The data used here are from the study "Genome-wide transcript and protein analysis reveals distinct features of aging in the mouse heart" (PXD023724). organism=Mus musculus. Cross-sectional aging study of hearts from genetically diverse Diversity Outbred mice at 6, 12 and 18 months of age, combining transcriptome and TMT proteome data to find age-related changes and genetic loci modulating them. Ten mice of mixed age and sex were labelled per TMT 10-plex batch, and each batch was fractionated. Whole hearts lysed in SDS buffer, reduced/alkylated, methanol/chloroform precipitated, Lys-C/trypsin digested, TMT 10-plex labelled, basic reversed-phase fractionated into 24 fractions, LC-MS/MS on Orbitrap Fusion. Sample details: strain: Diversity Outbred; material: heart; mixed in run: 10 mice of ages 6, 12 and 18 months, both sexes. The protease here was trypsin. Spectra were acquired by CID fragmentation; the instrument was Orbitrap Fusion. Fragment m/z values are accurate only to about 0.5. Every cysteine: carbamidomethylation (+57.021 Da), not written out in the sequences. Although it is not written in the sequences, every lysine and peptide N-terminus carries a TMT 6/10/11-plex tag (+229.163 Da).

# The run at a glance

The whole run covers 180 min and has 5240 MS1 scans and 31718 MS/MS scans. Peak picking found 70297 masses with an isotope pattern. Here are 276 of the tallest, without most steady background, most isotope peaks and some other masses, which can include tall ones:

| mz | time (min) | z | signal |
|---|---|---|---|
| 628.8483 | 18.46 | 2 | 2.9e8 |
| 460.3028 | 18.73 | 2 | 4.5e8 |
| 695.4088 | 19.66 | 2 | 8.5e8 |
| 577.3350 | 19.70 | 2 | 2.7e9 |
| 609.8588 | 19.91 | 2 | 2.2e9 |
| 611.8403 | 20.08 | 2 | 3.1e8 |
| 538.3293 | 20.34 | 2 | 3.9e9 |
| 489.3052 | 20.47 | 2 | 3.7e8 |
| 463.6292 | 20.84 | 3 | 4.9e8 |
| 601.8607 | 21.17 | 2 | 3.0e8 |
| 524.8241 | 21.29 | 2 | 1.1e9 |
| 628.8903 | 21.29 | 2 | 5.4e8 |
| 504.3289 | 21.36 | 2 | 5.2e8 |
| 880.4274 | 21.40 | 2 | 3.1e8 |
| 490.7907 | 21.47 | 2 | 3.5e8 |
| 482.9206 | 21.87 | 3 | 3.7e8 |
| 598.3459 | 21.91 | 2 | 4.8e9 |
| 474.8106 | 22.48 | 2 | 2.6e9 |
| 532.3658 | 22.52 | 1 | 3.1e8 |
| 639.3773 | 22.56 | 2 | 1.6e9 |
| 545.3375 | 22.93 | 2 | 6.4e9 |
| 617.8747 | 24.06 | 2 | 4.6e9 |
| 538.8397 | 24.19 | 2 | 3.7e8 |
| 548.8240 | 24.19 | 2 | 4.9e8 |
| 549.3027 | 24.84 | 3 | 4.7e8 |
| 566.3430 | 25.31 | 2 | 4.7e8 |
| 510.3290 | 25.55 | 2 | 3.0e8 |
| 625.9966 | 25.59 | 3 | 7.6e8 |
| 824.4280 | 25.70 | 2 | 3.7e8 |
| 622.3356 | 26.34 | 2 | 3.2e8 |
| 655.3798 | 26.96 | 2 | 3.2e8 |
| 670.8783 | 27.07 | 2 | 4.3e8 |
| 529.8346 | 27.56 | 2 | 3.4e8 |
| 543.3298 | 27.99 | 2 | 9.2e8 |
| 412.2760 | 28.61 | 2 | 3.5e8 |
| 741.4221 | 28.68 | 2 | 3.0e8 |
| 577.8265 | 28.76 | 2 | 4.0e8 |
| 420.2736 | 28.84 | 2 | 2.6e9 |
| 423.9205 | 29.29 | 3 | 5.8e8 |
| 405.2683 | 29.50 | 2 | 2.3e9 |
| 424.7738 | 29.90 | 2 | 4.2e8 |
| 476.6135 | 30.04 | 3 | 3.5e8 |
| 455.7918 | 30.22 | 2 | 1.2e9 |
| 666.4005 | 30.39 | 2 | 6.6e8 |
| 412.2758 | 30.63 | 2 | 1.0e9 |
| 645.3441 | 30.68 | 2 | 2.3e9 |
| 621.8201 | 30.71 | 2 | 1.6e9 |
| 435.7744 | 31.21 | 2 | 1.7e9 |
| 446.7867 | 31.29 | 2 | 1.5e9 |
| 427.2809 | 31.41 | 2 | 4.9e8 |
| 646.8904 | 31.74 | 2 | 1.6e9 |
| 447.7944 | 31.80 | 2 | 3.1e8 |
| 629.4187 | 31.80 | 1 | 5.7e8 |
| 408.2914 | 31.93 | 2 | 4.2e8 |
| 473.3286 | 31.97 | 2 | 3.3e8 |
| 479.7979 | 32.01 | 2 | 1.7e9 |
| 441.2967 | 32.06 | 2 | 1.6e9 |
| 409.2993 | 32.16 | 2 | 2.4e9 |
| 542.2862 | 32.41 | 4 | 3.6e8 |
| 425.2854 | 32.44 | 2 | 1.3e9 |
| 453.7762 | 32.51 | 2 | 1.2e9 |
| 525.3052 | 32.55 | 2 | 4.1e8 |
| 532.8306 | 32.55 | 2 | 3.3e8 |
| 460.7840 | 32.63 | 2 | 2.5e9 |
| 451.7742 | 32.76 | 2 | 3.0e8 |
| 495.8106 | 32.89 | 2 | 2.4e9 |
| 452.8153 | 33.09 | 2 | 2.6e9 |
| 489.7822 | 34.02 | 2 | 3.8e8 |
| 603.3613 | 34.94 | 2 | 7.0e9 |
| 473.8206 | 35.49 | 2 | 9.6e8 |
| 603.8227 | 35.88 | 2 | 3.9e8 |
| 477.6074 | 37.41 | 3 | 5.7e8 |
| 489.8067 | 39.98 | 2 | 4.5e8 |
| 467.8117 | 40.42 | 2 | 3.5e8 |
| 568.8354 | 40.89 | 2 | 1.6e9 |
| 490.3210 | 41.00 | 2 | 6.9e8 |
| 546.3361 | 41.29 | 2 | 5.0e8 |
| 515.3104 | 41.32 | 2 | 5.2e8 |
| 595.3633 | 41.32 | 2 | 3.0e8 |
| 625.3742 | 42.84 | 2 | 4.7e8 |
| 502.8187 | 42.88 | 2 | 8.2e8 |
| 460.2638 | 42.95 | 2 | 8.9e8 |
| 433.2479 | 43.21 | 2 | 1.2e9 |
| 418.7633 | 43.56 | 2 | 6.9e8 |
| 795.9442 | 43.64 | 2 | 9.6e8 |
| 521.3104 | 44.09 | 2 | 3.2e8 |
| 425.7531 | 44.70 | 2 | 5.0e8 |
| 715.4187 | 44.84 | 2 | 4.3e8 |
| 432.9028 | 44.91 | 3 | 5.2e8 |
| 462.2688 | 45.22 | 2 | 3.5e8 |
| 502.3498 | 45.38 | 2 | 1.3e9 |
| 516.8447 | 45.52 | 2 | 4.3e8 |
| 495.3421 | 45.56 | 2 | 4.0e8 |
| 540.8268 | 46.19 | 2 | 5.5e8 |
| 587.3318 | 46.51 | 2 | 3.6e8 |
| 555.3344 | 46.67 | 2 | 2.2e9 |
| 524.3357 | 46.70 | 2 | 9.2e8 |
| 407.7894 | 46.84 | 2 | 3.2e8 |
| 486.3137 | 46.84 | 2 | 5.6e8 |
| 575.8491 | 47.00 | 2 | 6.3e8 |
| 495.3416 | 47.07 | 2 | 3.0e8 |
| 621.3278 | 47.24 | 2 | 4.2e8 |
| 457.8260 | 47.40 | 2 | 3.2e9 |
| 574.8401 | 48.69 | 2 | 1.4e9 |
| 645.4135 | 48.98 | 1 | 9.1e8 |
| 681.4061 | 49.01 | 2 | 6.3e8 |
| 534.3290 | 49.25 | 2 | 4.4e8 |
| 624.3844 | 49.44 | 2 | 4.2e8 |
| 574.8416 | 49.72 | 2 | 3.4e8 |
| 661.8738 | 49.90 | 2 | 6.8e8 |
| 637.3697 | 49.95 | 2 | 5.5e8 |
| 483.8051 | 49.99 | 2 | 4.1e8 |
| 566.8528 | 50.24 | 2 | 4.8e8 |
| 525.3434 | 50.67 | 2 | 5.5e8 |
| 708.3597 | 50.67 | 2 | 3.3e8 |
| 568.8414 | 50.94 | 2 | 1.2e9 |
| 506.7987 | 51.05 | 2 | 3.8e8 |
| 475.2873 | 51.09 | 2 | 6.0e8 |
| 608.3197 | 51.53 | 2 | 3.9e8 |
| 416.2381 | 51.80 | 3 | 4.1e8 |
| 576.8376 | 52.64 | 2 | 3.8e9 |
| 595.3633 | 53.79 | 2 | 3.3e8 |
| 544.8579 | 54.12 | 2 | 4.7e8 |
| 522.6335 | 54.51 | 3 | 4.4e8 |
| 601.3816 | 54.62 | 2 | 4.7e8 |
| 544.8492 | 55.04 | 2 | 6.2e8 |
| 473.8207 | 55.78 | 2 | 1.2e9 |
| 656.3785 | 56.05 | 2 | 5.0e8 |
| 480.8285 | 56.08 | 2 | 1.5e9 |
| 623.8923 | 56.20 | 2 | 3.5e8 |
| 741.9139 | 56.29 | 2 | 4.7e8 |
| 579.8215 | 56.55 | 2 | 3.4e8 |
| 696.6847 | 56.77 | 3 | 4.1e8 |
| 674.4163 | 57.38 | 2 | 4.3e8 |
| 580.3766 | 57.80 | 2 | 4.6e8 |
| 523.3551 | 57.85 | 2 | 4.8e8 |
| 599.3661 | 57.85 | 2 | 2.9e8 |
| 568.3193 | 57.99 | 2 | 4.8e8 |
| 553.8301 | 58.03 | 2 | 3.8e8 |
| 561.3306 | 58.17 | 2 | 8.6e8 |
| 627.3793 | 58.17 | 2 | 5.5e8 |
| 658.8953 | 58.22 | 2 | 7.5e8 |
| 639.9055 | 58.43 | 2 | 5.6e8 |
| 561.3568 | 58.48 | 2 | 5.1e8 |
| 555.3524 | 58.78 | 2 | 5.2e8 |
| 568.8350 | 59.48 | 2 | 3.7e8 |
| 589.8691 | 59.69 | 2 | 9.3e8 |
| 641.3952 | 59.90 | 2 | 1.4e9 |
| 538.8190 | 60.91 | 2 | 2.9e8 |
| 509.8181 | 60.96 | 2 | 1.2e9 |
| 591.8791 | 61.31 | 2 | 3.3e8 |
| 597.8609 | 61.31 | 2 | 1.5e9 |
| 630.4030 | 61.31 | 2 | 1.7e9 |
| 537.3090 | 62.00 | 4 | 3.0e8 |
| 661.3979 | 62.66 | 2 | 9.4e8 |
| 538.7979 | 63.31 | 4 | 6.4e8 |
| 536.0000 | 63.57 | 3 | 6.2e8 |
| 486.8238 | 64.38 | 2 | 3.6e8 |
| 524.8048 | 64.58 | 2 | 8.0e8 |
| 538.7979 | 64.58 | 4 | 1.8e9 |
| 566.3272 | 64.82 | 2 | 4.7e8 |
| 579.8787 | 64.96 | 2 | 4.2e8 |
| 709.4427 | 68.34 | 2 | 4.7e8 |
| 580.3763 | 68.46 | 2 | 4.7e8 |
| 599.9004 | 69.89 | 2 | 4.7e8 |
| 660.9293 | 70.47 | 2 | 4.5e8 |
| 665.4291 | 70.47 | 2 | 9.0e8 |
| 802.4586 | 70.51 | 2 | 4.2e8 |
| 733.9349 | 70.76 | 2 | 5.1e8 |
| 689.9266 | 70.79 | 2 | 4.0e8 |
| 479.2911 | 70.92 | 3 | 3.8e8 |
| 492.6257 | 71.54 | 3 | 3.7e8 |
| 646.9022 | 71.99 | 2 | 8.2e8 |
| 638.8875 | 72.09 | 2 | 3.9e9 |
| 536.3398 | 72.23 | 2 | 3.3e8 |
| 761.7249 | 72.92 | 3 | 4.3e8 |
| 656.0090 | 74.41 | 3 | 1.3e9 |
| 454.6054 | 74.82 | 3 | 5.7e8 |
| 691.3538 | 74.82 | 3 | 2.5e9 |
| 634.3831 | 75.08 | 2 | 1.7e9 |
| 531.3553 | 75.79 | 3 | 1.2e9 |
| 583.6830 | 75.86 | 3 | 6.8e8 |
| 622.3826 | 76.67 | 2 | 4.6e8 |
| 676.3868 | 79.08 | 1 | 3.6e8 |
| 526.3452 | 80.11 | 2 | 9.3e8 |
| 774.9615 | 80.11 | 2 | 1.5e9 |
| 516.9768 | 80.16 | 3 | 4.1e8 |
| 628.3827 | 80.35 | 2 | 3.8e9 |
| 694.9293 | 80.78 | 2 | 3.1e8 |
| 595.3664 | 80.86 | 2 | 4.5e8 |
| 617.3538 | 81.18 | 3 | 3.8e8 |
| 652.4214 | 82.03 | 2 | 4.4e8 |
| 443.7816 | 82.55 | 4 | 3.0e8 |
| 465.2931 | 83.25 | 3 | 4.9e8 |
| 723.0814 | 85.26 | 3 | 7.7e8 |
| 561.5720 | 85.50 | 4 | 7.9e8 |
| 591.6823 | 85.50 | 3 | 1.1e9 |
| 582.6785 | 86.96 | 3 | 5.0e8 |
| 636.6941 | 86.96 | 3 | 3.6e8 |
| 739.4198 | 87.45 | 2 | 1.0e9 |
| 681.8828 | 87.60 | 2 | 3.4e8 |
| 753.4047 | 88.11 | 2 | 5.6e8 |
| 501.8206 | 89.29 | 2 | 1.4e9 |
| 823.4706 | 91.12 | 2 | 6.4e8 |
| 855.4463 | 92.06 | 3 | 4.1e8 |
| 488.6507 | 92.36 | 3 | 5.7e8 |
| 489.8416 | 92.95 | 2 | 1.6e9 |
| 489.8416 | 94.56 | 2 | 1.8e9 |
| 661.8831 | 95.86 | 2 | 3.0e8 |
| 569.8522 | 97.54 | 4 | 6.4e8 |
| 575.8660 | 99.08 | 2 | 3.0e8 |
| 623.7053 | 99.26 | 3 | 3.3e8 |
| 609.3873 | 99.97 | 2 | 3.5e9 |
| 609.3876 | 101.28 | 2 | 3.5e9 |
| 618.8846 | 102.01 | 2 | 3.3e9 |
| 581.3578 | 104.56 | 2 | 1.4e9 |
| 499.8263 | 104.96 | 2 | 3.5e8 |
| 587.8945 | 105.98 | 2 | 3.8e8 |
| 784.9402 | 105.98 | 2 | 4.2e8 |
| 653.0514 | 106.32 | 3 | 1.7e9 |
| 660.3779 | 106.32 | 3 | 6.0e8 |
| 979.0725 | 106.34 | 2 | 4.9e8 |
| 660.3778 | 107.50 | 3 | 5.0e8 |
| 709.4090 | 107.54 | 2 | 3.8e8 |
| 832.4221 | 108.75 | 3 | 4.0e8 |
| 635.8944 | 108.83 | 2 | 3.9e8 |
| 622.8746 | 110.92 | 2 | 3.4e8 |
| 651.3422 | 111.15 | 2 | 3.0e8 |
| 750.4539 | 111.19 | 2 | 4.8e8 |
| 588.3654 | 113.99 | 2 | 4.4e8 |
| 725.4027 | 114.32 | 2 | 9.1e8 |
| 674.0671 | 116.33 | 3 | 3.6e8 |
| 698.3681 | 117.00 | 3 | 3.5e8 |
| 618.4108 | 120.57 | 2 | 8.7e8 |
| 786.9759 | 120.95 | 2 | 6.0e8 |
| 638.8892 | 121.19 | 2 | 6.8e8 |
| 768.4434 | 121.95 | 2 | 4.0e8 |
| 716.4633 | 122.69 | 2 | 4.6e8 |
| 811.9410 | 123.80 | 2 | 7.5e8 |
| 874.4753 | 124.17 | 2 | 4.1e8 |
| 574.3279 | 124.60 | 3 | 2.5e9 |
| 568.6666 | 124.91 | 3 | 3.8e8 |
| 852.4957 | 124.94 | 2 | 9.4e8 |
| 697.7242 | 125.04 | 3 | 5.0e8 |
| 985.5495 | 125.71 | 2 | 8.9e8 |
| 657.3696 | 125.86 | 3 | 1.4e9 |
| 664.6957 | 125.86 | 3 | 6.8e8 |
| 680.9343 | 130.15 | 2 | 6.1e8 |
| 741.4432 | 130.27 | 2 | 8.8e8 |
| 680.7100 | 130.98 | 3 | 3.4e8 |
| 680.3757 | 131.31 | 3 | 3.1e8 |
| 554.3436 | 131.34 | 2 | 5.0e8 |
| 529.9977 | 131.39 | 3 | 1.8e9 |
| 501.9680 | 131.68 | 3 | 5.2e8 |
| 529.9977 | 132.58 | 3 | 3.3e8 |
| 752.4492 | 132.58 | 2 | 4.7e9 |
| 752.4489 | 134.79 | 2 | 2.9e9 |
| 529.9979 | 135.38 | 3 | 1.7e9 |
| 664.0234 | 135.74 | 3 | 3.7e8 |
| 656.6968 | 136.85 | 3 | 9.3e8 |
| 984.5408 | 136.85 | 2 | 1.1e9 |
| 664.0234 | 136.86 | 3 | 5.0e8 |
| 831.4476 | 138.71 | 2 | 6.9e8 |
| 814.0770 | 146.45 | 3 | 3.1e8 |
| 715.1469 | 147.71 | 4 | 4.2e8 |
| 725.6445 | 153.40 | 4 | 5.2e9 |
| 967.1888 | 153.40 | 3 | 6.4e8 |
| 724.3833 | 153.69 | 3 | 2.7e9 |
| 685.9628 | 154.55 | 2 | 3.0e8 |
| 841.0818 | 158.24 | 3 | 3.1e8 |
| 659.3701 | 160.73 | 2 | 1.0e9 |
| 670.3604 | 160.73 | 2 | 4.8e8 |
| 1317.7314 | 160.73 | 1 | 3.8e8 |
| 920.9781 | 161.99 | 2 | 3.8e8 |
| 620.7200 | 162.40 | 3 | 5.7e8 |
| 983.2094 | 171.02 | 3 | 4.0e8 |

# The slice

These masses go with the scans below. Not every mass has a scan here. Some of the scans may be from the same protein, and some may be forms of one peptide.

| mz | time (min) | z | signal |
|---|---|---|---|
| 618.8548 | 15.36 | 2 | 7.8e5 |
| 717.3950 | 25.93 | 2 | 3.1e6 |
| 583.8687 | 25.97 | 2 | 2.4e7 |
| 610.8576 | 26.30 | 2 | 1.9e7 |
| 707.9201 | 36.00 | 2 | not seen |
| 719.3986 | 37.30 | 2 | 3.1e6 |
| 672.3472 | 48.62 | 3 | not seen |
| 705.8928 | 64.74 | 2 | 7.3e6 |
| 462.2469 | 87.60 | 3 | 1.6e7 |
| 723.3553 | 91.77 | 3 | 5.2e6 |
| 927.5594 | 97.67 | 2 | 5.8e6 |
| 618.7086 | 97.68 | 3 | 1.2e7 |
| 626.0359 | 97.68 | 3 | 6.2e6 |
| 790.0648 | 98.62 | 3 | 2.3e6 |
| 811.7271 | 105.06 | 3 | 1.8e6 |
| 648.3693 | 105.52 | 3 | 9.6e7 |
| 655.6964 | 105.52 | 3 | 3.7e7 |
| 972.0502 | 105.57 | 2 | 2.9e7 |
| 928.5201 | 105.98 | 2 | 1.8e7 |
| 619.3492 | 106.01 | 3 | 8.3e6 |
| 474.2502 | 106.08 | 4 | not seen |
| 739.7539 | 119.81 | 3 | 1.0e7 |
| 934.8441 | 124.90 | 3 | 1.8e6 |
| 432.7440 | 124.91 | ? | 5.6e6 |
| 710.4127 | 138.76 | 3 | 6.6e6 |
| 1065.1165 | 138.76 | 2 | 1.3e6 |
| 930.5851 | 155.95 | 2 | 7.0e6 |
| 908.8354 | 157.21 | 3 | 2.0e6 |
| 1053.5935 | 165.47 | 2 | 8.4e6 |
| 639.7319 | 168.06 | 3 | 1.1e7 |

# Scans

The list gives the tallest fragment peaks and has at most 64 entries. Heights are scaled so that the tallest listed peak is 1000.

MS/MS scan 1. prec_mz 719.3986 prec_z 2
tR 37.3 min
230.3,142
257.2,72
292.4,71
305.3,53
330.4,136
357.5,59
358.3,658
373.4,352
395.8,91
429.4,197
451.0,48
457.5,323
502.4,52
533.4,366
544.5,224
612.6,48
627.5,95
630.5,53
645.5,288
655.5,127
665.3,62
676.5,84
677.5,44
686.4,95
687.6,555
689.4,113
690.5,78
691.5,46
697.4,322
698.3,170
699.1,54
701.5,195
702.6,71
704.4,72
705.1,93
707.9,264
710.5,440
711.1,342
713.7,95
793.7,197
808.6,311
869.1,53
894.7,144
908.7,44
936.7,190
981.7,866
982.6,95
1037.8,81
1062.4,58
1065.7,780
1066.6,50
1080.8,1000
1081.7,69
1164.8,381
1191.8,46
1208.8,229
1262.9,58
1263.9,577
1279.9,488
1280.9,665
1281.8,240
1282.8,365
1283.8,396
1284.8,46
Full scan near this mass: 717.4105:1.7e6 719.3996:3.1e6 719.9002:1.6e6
Labelled peaks:
  373.4 y3 +VVR
  502.4 y4 +E
  630.5 y5 +Q
  793.7 y6 +Y
  894.7 y7 +T
  981.7 y8 +S
  1080.8 y9 +V
  358.3 b1 +Q
  457.5 b2 +V
  544.5 b3 +S
  645.5 b4 +T
  808.6 b5 +Y
  936.7 b6 +Q
  1065.7 b7 +E
  1164.8 b8 +V
  1263.9 b9 +V
  257.2 y2-17
  612.6 y5-18
  627.5 b4-18
  330.4 a1
  429.4 a2
  908.7 a6
  710.5 prec-18^2
  982.6 y8 isotope
  1066.6 b7 isotope
  1081.7 y9 isotope
First choice: QVSTYQEVVR (99%)
From: Epsilon-sarcoglycan (Sgce, O70258)

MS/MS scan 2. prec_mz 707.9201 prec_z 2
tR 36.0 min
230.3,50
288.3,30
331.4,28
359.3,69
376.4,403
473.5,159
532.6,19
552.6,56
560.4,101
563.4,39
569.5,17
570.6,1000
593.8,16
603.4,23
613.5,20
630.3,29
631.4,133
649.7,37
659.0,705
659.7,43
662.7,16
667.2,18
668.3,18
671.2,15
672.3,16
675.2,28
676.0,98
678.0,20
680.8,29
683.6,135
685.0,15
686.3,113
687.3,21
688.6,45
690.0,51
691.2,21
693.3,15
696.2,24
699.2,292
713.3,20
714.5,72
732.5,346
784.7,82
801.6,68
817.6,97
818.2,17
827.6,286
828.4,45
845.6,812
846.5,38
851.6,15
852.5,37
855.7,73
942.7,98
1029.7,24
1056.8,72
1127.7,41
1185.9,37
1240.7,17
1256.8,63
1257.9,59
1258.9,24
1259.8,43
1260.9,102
Labelled peaks:
  376.4 y1 +K
  570.6 y3 +PP
  683.6 y4 +L
  784.7 y5 +T
  855.7 y6 +A
  942.7 y7 +S
  1056.8 y8 +N
  359.3 b1 +E
  560.4 b3 +NS
  631.4 b4 +A
  732.5 b5 +T
  845.6 b6 +L
  552.6 y3-18
  714.5 b5-18
  827.6 b6-18
  331.4 a1
  603.4 a4
  817.6 a6
  473.5 y2 or b2
  699.2 prec-18^2
  828.4 b6-18 isotope
  846.5 b6 isotope
First choice: ENSATLPPK (99%)
From: Nascent polypeptide-associated complex subunit alpha, muscle-specific form (Naca, P70670)

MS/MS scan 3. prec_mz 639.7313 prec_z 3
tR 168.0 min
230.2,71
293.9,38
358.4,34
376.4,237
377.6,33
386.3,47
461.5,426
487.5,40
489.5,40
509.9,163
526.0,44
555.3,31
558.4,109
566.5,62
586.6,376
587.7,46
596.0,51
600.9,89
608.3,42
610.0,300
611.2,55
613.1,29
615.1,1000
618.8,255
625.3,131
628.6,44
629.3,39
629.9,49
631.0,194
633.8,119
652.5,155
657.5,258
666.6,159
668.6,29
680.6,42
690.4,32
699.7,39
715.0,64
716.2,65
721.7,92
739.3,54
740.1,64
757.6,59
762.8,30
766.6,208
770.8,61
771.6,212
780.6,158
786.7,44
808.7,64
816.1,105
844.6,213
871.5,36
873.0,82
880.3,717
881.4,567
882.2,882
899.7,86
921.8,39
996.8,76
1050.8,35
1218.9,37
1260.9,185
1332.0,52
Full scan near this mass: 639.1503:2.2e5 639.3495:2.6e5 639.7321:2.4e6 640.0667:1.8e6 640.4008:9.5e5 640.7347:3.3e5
Labelled peaks: none
First choice: no reliable match

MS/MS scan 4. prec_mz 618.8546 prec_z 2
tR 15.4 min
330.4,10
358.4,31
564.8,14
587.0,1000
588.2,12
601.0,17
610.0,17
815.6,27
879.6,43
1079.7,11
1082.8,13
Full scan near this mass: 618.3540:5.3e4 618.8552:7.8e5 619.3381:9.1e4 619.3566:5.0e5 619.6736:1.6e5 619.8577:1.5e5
Labelled peaks:
  879.6 y6
  330.4 a2
First choice: GAPAM[+15.9949]TSK (90%)
From: Nascent polypeptide-associated complex subunit alpha, muscle-specific form (Naca, P70670)

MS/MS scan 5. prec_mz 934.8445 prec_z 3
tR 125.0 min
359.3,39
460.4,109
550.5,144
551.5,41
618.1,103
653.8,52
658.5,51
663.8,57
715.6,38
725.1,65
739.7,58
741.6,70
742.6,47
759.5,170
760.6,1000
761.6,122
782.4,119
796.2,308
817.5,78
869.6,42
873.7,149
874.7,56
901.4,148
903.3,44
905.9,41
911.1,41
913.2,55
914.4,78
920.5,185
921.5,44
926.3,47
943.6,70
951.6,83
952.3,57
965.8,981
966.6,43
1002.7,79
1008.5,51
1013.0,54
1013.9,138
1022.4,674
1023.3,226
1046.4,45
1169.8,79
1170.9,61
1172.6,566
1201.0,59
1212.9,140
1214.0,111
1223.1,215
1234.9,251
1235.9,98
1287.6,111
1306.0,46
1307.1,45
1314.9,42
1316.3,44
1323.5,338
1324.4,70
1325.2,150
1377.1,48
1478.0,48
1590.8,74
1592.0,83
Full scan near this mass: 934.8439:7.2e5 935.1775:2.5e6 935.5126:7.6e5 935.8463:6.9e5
Labelled peaks:
  550.5 y3 +SSK
  760.6 y5 +PI
  873.7 y6 +I
  1234.9 y9 +PLE[+21.9819]
  618.1 y9^2
  1478.0 y12 +TAA
  739.7 y12^2
  1172.6 y21^2
  1223.1 y22^2 +T
  359.3 b1 +E
  460.4 b2 +T
  658.5 b4 +PT
  759.5 b5 +T
  943.6 b7 +PS
  1169.8 b9 +PE
  965.8 b17^2
  1022.4 b18^2 +I
  741.6 b5-18
  1013.9 y18-18^2 or b18-17^2
  551.5 y3 isotope
  761.6 y5 isotope
  874.7 y6 isotope
  1235.9 y9 isotope
First choice: ETPTTPSPEGVTAAPLEIPISSK with a sodium ion in place of a proton (+21.982 Da); the site is not settled (90%)
From: Nascent polypeptide-associated complex subunit alpha, muscle-specific form (Naca, P70670)

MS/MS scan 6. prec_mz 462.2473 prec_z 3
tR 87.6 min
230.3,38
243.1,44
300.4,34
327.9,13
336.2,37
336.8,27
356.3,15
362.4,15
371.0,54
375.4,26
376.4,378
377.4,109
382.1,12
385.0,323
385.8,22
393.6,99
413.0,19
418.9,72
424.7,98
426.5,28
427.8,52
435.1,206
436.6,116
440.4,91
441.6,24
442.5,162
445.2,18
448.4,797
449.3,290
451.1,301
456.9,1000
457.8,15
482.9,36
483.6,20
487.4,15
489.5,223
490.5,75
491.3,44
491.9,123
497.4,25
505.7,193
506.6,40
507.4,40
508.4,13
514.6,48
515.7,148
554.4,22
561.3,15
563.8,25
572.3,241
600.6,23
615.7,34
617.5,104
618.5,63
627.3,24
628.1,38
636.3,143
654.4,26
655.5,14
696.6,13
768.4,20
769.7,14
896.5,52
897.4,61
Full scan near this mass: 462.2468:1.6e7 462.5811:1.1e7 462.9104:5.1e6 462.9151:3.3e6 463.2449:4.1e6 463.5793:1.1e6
Labelled peaks: none
First choice: no reliable match

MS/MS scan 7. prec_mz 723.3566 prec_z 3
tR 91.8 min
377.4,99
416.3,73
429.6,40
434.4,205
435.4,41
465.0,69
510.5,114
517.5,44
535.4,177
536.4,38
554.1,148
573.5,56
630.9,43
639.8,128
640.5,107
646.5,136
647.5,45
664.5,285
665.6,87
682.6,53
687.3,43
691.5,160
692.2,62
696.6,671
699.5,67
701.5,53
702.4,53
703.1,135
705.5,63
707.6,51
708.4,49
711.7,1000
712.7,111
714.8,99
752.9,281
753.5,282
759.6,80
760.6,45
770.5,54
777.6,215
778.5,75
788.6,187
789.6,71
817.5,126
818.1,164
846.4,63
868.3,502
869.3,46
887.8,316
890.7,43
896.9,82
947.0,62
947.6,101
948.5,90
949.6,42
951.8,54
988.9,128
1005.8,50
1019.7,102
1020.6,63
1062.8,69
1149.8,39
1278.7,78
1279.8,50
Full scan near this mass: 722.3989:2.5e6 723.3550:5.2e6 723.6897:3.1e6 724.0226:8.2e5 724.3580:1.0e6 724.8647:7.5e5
Labelled peaks:
  377.4 y3 +TTR
  434.4 y4 +G
  535.4 y5 +T
  664.5 y6 +E
  777.6 y7 +L
  890.7 y8 +L
  1005.8 y9 +D
  1062.8 y10 +G
  1149.8 y11 +S
  788.6 b5
  1019.7 b7 +CA
  510.5 b7^2
  554.1 b8^2 +S
  1278.7 b10 +GD
  639.8 b10^2
  696.6 b11^2 +L
  752.9 b12^2 +L
  817.5 b13^2 +E
  868.3 b14^2 +T
  896.9 b15^2 +G
  947.0 b16^2 +T
  416.3 y4-18
  517.5 y5-18
  646.5 y6-18
  759.6 y7-18
  699.5 b4-18
  770.5 b5-18
  573.5 b9-18^2
  630.9 b10-18^2
  887.8 b15-18^2
  988.9 b17-18^2
  435.4 y4 isotope
  536.4 y5 isotope
  665.6 y6 isotope
  760.6 y7-18 isotope
  778.5 y7 isotope
  789.6 b5 isotope
  1020.6 b7 isotope
  1279.8 b10 isotope
First choice: AETWACASGDLLETGTTR (99%)
From: Transforming, acidic coiled-coil containing protein 2 (Tacc2, E9Q8T1)

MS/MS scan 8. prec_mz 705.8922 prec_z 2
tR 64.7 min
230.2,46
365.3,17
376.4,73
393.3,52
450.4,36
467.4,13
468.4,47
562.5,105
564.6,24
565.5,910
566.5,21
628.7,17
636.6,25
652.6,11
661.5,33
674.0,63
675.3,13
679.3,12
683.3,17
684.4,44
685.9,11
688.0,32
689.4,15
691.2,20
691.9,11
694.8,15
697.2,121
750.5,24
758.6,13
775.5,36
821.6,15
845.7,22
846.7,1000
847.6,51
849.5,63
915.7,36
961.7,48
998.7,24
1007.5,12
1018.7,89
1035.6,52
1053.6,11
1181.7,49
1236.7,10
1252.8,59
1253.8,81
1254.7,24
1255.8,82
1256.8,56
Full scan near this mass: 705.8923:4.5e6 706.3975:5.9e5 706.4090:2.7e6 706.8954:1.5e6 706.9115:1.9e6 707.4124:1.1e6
Labelled peaks:
  376.4 y1 +K
  562.5 y2 +W
  661.5 y3 +V
  775.5 y4 +N
  846.7 y5 +A
  961.7 y6 +N[+0.9840]
  1018.7 y7 +G
  393.3 b1 +Y
  450.4 b2 +G
  565.5 b3 +N[+0.9840]
  636.6 b4 +A
  750.5 b5 +N
  849.5 b6 +V
  1035.6 b7 +W
  697.2 prec-18^2
  566.5 b3 isotope
  847.6 y5 isotope
First choice: YGN[+0.9840]ANVWK (98%)
From: Serine/threonine-protein phosphatase 2A catalytic subunit alpha isoform (Ppp2ca, P63330) (or a close relative)

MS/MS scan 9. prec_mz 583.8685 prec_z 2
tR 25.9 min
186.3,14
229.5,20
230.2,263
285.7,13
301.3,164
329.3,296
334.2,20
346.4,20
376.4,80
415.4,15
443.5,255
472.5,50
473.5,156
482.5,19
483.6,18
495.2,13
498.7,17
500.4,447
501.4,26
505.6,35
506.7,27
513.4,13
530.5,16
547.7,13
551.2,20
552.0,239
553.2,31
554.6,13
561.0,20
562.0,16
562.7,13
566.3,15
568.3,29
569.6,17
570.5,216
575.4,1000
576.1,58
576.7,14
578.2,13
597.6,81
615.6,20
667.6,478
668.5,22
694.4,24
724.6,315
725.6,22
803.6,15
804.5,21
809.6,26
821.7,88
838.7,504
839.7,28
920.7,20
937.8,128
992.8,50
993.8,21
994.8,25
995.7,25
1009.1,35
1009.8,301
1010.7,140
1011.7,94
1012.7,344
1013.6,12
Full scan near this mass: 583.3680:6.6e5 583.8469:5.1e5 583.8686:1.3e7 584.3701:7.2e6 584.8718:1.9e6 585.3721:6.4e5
Labelled peaks:
  376.4 y1 +K
  473.5 y2 +P
  570.5 y3 +P
  667.6 y4 +P
  724.6 y5 +G
  838.7 y6 +N
  329.3 b1 +V
  443.5 b2 +N
  500.4 b3 +G
  597.6 b4 +P
  694.4 b5 +P
  821.7 y6-17
  301.3 a1
  472.5 a3
  575.4 prec-18^2
  501.4 b3 isotope
  668.5 y4 isotope
  725.6 y5 isotope
  839.7 y6 isotope
First choice: VNGPPPK (99%)
From: Alpha-1B-glycoprotein (A1bg, Q19LI2)

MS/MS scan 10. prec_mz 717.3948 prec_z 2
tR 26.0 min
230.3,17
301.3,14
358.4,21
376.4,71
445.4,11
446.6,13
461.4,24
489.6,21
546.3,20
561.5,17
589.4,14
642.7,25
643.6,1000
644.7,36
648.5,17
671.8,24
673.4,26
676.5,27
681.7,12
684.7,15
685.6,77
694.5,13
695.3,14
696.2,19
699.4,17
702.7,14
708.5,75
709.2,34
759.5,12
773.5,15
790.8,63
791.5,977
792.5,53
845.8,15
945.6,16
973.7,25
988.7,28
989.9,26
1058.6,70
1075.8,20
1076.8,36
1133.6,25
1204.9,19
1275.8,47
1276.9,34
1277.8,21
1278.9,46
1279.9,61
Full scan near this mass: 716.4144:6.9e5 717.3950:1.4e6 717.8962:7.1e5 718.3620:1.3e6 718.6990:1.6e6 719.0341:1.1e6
Labelled peaks:
  376.4 y1 +K
  489.6 y2 +L
  643.6 y4 +PG
  973.7 y7 +QSD
  1133.6 y8 +C
  301.3 b1 +A
  461.4 b2 +C
  589.4 b3 +Q
  676.5 b4 +S
  791.5 b5 +D
  1058.6 b8 +PGL
  358.4 y1-18
  773.5 b5-18
  708.5 prec-18^2
  644.7 y4 isotope
  792.5 b5 isotope
First choice: ACQSDPGLK (99%)
From: Transforming, acidic coiled-coil containing protein 2 (Tacc2, E9Q8T1)

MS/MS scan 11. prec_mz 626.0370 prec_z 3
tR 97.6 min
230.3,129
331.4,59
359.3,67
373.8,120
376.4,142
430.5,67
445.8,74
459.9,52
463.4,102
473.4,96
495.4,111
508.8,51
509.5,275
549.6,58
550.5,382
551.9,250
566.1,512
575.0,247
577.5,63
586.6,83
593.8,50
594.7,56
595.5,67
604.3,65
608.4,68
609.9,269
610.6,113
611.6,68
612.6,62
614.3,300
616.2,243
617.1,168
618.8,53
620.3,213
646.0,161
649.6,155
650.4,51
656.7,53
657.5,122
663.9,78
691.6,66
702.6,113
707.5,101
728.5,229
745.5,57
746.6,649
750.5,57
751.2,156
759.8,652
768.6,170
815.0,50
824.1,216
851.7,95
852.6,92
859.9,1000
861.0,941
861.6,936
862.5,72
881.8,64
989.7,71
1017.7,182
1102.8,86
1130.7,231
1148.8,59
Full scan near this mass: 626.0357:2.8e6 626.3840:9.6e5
Labelled peaks: none
First choice: not identified

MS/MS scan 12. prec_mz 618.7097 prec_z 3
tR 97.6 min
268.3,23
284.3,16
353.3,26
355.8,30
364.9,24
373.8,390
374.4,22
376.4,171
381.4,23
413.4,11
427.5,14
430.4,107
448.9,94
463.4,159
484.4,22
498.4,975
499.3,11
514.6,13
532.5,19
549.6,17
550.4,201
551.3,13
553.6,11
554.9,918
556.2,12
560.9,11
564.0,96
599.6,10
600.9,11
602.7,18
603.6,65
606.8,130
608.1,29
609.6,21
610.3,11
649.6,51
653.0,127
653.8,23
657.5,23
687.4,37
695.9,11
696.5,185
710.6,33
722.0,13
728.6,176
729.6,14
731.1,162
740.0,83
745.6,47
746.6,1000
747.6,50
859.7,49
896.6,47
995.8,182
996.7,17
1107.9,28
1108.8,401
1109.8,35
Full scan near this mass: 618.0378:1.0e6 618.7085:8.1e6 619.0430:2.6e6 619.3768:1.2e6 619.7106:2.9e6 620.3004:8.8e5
Labelled peaks:
  376.4 y1 +K
  463.4 y2 +S
  550.4 y3 +S
  649.6 y4 +V
  746.6 y5 +P
  373.8 y5^2
  859.7 y6 +L
  430.4 y6^2
  564.0 y9^2 +PAV
  657.5 b4
  728.6 b5 +A
  896.6 b7 +PA
  448.9 b7^2
  995.8 b8 +V
  498.4 b8^2
  1108.8 b9 +L
  554.9 b9^2
  603.6 b10^2 +P
  653.0 b11^2 +V
  696.5 b12^2 +S
  710.6 b5-18
  731.1 b13-18^2
  551.3 y3 isotope
  729.6 b5 isotope
  747.6 y5 isotope
  996.7 b8 isotope
First choice: ENLAAPAVLPVSSK (99%)
From: Nascent polypeptide-associated complex subunit alpha, muscle-specific form (Naca, P70670)

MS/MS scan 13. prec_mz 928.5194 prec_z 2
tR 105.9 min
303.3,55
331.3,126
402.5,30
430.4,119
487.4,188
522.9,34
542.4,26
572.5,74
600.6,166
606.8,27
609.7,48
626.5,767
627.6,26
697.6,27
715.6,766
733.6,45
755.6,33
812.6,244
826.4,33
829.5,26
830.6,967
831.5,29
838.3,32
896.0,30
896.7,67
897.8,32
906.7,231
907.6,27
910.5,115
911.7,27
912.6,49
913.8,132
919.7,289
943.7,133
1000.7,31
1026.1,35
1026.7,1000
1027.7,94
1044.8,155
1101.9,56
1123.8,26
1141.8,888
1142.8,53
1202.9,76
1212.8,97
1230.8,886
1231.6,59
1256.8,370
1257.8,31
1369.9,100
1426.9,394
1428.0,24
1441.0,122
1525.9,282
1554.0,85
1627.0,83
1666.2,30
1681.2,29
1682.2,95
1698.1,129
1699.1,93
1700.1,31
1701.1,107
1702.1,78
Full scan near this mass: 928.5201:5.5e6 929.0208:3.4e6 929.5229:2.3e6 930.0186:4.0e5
Labelled peaks:
  626.5 y5
  755.6 y6 +E
  913.8 y8 +TG
  1026.7 y9 +L
  1141.8 y10 +D
  1256.8 y11 +D
  1369.9 y12 +I
  1426.9 y13 +G
  1525.9 y14 +V
  331.3 b1 +T
  430.4 b2 +V
  487.4 b3 +G
  600.6 b4 +I
  715.6 b5 +D
  830.6 b6 +D
  943.7 b7 +L
  1044.8 b8 +T
  1101.9 b9 +G
  1230.8 b10 +E
  1441.0 b12 +PL
  1554.0 b13 +I
  1682.2 b14 +Q
  896.7 y8-17
  1123.8 y10-18
  697.6 b5-18
  1212.8 b10-18
  402.5 a2
  572.5 a4
  1202.9 a10
  812.6 y7 or b6-18
  919.7 prec-18^2
  627.6 y5 isotope
  831.5 b6 isotope
  897.8 y8-17 isotope
  1027.7 y9 isotope
  1142.8 y10 isotope
  1231.6 b10 isotope
  1257.8 y11 isotope
  1428.0 y13 isotope
First choice: TVGIDDLTGEPLIQR (99%)
From: GTP:AMP phosphotransferase AK3, mitochondrial (Ak3, Q9WTP7)

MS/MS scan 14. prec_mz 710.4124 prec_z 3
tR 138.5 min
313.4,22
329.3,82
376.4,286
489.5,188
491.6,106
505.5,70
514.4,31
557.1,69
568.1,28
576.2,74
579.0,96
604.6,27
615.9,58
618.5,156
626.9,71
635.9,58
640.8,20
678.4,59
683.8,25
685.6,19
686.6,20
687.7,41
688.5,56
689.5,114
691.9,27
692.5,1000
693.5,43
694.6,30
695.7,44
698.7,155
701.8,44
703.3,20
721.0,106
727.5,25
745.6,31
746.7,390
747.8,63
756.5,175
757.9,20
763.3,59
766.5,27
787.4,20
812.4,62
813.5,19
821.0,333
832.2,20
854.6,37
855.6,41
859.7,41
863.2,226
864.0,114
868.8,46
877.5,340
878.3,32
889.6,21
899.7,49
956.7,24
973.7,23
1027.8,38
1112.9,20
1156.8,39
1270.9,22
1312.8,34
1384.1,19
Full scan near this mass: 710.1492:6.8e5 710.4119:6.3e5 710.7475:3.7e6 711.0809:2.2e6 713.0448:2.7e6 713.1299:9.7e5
Labelled peaks:
  376.4 y1 +K
  489.5 y2 +L
  618.5 y3 +E
  689.5 y4 +A
  746.7 y5 +G
  859.7 y6 +I
  973.7 y7 +N
  329.3 b1 +V
  727.5 b5
  855.6 b6 +Q
  1027.8 b8 +TA
  514.4 b8^2
  579.0 b9^2 +E
  635.9 b10^2 +N
  692.5 b11^2 +I
  721.0 b12^2 +G
  756.5 b13^2 +A
  821.0 b14^2 +E
  877.5 b15^2 +L
  505.5 b8-18^2
  626.9 b10-18^2
  747.8 y5 isotope
First choice: VPSLTQTAENIGAELK (99%)
From: Proton-coupled zinc antiporter SLC30A9, mitochondrial (Slc30a9, B2RU82)

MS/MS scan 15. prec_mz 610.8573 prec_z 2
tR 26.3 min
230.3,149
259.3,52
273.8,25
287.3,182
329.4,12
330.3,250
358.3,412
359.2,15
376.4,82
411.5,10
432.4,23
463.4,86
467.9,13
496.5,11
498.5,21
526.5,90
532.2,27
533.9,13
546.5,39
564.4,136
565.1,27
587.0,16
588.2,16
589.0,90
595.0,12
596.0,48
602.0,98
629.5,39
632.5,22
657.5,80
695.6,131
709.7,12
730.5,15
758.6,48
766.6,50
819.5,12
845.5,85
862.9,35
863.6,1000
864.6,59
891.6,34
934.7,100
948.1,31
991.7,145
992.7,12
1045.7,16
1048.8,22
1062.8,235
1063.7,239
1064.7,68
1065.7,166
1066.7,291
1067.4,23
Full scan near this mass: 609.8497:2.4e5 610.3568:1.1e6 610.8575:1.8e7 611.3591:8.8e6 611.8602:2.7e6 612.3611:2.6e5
Labelled peaks:
  376.4 y1 +K
  463.4 y2 +S
  564.4 y3 +T
  695.6 y4 +M
  766.6 y5 +A
  863.6 y6 +P
  432.4 y6^2
  934.7 y7 +A
  287.3 b1 +G
  358.3 b2 +A
  526.5 b4 +PA
  657.5 b5 +M
  758.6 b6 +T
  845.5 b7 +S
  546.5 y3-18
  259.3 a1
  330.3 a2
  498.5 a4
  629.5 a5
  602.0 prec-18^2
  359.2 b2 isotope
  864.6 y6 isotope
First choice: GAPAMTSK (99%)
From: Nascent polypeptide-associated complex subunit alpha, muscle-specific form (Naca, P70670)

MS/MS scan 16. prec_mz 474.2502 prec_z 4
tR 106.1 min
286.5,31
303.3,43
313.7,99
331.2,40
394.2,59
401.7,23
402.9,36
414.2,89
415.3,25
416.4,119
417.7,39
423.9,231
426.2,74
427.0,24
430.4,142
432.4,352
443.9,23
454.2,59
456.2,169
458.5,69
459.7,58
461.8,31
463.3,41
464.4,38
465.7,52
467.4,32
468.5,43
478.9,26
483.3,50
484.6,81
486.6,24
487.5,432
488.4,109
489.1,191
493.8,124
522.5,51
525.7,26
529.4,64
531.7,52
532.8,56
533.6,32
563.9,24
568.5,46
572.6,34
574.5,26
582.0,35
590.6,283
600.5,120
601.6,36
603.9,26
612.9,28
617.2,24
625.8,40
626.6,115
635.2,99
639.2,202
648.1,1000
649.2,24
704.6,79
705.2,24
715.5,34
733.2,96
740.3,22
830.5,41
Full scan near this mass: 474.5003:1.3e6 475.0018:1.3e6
Against scan 13, the neutral mass is about 37.95 Da heavier. Shared peaks include scan 13's b2, b3, b4, b5, b6 and y5.
Labelled peaks:
  416.4 y3 +IQR
  529.4 y4 +L
  626.6 y5 +P
  590.6 y10^2
  648.1 y11^2 +D
  733.2 y13^2 +GI
  430.4 b2 +TV
  487.5 b3 +G
  600.5 b4 +I
  715.5 b5 +D
  830.5 b6 +D
  635.2 b10^2
  639.2 y11-18^2
  488.4 b3 isotope
  601.6 b4 isotope
First choice: TVGIDDLTGEPLIQR plus a calcium ion in place of two protons (+37.947 Da), site not determined (90%)
From: GTP:AMP phosphotransferase AK3, mitochondrial (Ak3, Q9WTP7)

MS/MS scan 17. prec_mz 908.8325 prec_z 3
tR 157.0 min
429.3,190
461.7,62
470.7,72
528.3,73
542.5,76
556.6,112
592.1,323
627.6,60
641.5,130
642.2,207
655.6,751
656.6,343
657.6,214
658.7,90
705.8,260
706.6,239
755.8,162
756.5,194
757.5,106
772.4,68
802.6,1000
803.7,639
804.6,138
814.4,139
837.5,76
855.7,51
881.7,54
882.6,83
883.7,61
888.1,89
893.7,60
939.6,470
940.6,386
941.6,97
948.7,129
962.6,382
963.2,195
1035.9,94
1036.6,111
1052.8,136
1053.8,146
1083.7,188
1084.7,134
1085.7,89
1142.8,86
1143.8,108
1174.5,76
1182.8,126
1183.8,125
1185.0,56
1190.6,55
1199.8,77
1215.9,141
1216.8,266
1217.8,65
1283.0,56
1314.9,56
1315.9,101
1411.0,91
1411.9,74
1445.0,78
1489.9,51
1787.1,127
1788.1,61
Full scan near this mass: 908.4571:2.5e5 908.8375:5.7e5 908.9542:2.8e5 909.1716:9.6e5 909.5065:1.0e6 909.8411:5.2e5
Labelled peaks:
  802.6 y8
  939.6 y9 +H
  470.7 y9^2
  1052.8 y10 +L
  1215.9 y11 +Y
  1314.9 y12 +V
  772.4 y14^2 +VE
  1035.9 y19^2
  556.6 b3 +VQV
  655.6 b4 +V
  881.7 b6 +PE
  1083.7 b8 +SD
  1182.8 b9 +V
  592.1 b9^2
  1411.0 b11 +VE
  755.8 b12^2 +V
  893.7 b14^2 +YL
  627.6 a4
  656.6 b4 isotope
  803.7 y8 isotope
  1084.7 b8 isotope
  1411.9 b11 isotope
First choice: VQVVPESDVVEVYLHPGAVVFGR (99%)
From: Mitochondrial inner membrane m-AAA protease component paraplegin (Spg7, Q3ULF4)

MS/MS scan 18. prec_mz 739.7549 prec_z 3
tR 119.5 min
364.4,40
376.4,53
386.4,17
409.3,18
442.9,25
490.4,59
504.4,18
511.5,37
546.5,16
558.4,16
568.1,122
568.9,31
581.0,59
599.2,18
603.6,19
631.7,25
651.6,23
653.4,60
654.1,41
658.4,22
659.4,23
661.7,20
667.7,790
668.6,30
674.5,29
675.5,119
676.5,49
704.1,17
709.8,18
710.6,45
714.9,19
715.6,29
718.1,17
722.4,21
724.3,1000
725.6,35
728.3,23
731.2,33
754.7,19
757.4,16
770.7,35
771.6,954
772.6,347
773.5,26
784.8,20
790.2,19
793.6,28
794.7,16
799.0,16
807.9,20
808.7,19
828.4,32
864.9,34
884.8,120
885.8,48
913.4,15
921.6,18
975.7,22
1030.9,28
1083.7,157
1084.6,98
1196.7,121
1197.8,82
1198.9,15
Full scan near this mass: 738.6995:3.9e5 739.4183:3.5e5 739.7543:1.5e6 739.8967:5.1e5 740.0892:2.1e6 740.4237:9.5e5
Labelled peaks:
  376.4 y1 +K
  490.4 y2 +N
  674.5 y4 +AL
  771.6 y5 +P
  884.8 y6 +L
  442.9 y6^2
  511.5 y7^2 +H
  568.1 y8^2 +I
  675.5 b4
  1083.7 b8
  1196.7 b9 +I
  667.7 b10^2 +H
  724.3 b11^2 +L
  676.5 b4 isotope
  772.6 y5 isotope
  885.8 y6 isotope
  1084.6 b8 isotope
  1197.8 b9 isotope
First choice: CGVEPPVDIHLPALNK (99%)
From: Alpha-1B-glycoprotein (A1bg, Q19LI2)

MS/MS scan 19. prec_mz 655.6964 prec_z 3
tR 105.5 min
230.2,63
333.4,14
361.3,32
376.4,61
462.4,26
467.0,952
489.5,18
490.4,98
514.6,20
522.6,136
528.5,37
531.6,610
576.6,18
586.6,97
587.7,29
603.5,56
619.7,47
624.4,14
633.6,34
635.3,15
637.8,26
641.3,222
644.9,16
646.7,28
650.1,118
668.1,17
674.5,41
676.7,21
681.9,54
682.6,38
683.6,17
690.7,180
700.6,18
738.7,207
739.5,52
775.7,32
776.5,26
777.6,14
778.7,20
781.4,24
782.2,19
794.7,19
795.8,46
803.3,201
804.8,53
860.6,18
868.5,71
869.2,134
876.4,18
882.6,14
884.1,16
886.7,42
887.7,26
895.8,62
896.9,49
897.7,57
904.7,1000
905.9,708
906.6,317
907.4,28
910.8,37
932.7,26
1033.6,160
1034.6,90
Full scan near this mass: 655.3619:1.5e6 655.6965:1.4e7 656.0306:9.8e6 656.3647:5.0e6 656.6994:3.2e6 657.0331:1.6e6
Labelled peaks: none
First choice: none found

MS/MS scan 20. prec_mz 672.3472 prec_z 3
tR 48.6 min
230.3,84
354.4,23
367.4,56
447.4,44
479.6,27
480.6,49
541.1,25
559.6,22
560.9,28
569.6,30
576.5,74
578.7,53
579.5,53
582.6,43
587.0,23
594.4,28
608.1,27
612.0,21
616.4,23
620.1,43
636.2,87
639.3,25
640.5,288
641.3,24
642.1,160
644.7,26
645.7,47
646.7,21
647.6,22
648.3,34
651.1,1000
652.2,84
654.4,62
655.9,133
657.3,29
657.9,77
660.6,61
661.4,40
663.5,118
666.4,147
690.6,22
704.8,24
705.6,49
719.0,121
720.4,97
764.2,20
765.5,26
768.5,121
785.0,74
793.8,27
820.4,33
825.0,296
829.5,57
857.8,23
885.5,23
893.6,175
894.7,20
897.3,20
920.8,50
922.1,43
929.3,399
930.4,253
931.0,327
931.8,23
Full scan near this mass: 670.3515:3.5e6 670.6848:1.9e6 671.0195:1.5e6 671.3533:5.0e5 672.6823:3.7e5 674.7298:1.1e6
Labelled peaks:
  447.4 y2 +AK
  576.5 y3 +E
  705.6 y4 +E
  560.9 y7^2 +YTE[+21.9819]
  690.6 y9^2 +VC
  719.0 y10^2 +G
  768.5 y11^2 +V
  825.0 y12^2 +L
  367.4 b1 +H
  480.6 b2 +L
  579.5 b3 +V
  655.9 b9^2
  720.4 b10^2 +E
First choice: HLVGVCYTEEEAK + a sodium ion in place of a proton (+21.982 Da) (site open) (90%)
From: Cytochrome c1, heme protein, mitochondrial (Cyc1, Q9D0M3)

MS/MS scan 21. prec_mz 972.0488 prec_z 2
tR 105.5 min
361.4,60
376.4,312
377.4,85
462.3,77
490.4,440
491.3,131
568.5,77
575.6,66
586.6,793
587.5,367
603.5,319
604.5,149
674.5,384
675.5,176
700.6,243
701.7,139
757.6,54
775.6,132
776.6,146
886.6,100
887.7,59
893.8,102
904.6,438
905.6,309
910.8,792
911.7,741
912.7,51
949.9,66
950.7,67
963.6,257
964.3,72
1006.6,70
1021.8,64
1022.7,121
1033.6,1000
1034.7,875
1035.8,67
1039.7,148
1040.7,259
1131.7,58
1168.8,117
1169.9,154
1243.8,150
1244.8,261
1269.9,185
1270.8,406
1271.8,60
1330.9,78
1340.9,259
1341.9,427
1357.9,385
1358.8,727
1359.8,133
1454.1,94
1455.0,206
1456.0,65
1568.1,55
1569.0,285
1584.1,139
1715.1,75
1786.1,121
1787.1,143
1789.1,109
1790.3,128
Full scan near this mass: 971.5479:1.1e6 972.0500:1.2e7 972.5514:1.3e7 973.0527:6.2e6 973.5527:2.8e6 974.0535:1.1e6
Labelled peaks:
  376.4 y1 +K
  586.6 y3 +PI
  700.6 y4 +N
  910.8 y6 +PL
  1039.7 y7 +E
  1168.8 y8 +E
  1269.9 y9 +T
  1340.9 y10 +A
  1454.1 y11 +I
  361.4 b1 +M
  490.4 b2 +E
  603.5 b3 +I
  674.5 b4 +A
  775.6 b5 +T
  904.6 b6 +E
  1033.6 b7 +E
  1243.8 b9 +PL
  1357.9 b10 +N
  1455.0 b11 +P
  1568.1 b12 +I
  568.5 y3-18
  893.8 y6-17
  1021.8 y7-18
  1022.7 y7-17
  757.6 b5-18
  886.6 b6-18
  462.3 a2
  575.6 a3
  377.4 y1 isotope
  491.3 b2 isotope
  587.5 y3 isotope
  604.5 b3 isotope
  675.5 b4 isotope
  701.7 y4 isotope
  887.7 b6-18 isotope
  905.6 b6 isotope
  1456.0 b11 isotope
First choice: MEIATEEPLNPIK (99%)
From: Inorganic pyrophosphatase 2, mitochondrial (Ppa2, Q91VM9)

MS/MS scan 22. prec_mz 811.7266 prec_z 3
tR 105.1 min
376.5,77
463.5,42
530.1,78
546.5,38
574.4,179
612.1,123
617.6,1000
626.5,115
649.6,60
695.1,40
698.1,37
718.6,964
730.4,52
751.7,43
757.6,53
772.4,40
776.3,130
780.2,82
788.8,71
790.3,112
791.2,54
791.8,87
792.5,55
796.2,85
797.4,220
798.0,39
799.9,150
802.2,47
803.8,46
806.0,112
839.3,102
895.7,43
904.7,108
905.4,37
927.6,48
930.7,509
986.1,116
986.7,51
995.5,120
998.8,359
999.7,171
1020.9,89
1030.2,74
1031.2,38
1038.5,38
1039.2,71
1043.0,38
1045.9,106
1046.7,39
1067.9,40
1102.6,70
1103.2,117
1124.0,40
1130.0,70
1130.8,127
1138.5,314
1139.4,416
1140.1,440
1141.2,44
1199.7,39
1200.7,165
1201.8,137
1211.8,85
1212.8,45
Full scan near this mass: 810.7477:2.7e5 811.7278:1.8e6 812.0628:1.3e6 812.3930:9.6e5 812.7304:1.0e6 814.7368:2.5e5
Labelled peaks:
  376.5 y1 +K
  463.5 y2 +S
  626.5 y3 +Y
  757.6 y4 +M
  1211.8 y8
  718.6 y10^2 +SD[+21.9819]
  776.3 y11^2 +D
  930.7 y14^2 +PVL
  1045.9 y16^2 +TE
  574.4 b3 +NTE
  998.8 b7
  612.1 b9^2 +SD[+21.9819]
  839.3 b13^2
  1020.9 b16-18^2
  546.5 a3
  904.7 y5 or b14^2
  986.1 b15^2 or y15-18^2
  806.0 prec-18^3
  999.7 b7 isotope
  1212.8 y8 isotope
First choice: NTEPVLDSDGSYFMYSK with a sodium ion in place of a proton (+21.982 Da); the site is not settled (90%)
From: Immunoglobulin heavy constant gamma 2A (Ighg2a, P01865) (or a close relative)

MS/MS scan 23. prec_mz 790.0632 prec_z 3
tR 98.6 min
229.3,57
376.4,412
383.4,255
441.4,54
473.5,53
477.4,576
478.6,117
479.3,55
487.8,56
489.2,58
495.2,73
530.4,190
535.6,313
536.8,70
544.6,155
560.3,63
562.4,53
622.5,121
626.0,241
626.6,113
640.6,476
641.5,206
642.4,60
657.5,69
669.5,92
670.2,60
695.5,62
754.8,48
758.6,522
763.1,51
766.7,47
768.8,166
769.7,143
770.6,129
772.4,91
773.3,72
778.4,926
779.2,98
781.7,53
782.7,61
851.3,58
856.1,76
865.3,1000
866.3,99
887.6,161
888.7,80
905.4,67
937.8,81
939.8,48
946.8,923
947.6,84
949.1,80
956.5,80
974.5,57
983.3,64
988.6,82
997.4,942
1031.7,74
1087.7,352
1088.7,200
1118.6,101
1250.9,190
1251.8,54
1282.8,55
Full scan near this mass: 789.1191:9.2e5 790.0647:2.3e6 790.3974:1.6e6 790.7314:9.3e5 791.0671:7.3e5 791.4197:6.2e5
Labelled peaks:
  376.4 y1 +K
  477.4 y2 +T
  640.6 y3 +Y
  1031.7 y6 +DEF
  1118.6 y7 +S
  657.5 b4
  758.6 b5 +T
  887.6 b6 +E
  974.5 b7 +S
  1087.7 b8 +I
  544.6 b8^2
  1250.9 b9 +Y
  626.0 b9^2
  669.5 b10^2 +S
  865.3 b13^2 +DEF
  946.8 b14^2 +Y
  997.4 b15^2 +T
  622.5 y3-18
  956.5 b7-18
  535.6 b8-18^2
  856.1 b13-18^2
  478.6 y2 isotope
  888.7 b6 isotope
  1088.7 b8 isotope
  1251.8 b9 isotope
First choice: VCPATESIYSDEFYTK (99%)
From: Ubiquitin-like modifier-activating enzyme 6 (Uba6, Q8C7R4)

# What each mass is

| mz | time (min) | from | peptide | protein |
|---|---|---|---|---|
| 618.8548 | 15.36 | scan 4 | GAPAM[+15.9949]TSK | Naca |
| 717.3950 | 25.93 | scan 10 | ACQSDPGLK | Tacc2 |
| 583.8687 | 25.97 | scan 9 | VNGPPPK | A1bg |
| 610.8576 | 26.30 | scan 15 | GAPAMTSK | Naca |
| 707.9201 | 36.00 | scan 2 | ENSATLPPK | Naca |
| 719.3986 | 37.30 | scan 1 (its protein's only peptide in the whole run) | QVSTYQEVVR | Sgce (rests on one peptide) |
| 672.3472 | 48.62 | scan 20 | HLVGVCYTEEEAK with a sodium ion in place of a proton (+21.982 Da); the site is not settled | Cyc1 |
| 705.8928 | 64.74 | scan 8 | YGN[+0.9840]ANVWK | Ppp2ca (or a close relative) |
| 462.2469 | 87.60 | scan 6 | unassigned | - |
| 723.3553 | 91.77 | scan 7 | AETWACASGDLLETGTTR | Tacc2 |
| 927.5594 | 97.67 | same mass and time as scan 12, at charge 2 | ENLAAPAVLPVSSK | Naca |
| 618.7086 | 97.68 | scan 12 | ENLAAPAVLPVSSK | Naca |
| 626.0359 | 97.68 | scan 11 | unassigned | - |
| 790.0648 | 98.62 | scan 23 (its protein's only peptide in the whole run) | VCPATESIYSDEFYTK | Uba6 (rests on one peptide) |
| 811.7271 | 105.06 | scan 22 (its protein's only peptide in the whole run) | NTEPVLDSDGSYFMYSK and a sodium ion in place of a proton (+21.982 Da), position not fixed by the fragments | Ighg2a (or a close relative) (rests on one peptide) |
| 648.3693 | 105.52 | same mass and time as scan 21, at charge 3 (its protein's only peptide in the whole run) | MEIATEEPLNPIK | Ppa2 (rests on one peptide) |
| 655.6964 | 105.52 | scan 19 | unassigned | - |
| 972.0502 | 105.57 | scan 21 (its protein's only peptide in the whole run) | MEIATEEPLNPIK | Ppa2 (rests on one peptide) |
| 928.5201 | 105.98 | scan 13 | TVGIDDLTGEPLIQR | Ak3 |
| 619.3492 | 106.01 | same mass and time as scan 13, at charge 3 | TVGIDDLTGEPLIQR | Ak3 |
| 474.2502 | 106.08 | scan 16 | TVGIDDLTGEPLIQR with a calcium ion in place of two protons (+37.947 Da); the site is not settled | Ak3 |
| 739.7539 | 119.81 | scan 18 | CGVEPPVDIHLPALNK | A1bg |
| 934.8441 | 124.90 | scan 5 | ETPTTPSPEGVTAAPLEIPISSK and a sodium ion in place of a proton (+21.982 Da), position not fixed by the fragments | Naca |
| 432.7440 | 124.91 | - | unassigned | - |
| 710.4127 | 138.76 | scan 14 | VPSLTQTAENIGAELK | Slc30a9 |
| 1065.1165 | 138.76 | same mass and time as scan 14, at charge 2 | VPSLTQTAENIGAELK | Slc30a9 |
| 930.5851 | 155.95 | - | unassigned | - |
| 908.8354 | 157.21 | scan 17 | VQVVPESDVVEVYLHPGAVVFGR | Spg7 |
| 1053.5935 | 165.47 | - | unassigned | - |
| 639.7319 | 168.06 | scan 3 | unassigned | - |

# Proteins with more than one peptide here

- Scans 2, 4, 5, 12 and 15: 4 peptides of Nascent polypeptide-associated complex subunit alpha, muscle-specific form (Naca, P70670). These scans cover residues 910-917, 1220-1228, 1394-1416 and 1633-1646 of its 2187 residues.
- Scans 7 and 10: 2 peptides of Transforming, acidic coiled-coil containing protein 2 (Tacc2, E9Q8T1). These scans cover residues 818-826 and 1645-1662 of its 2879 residues.
- Scans 9 and 18: 2 peptides of Alpha-1B-glycoprotein (A1bg, Q19LI2). These scans cover residues 98-113 and 414-420 of its 512 residues.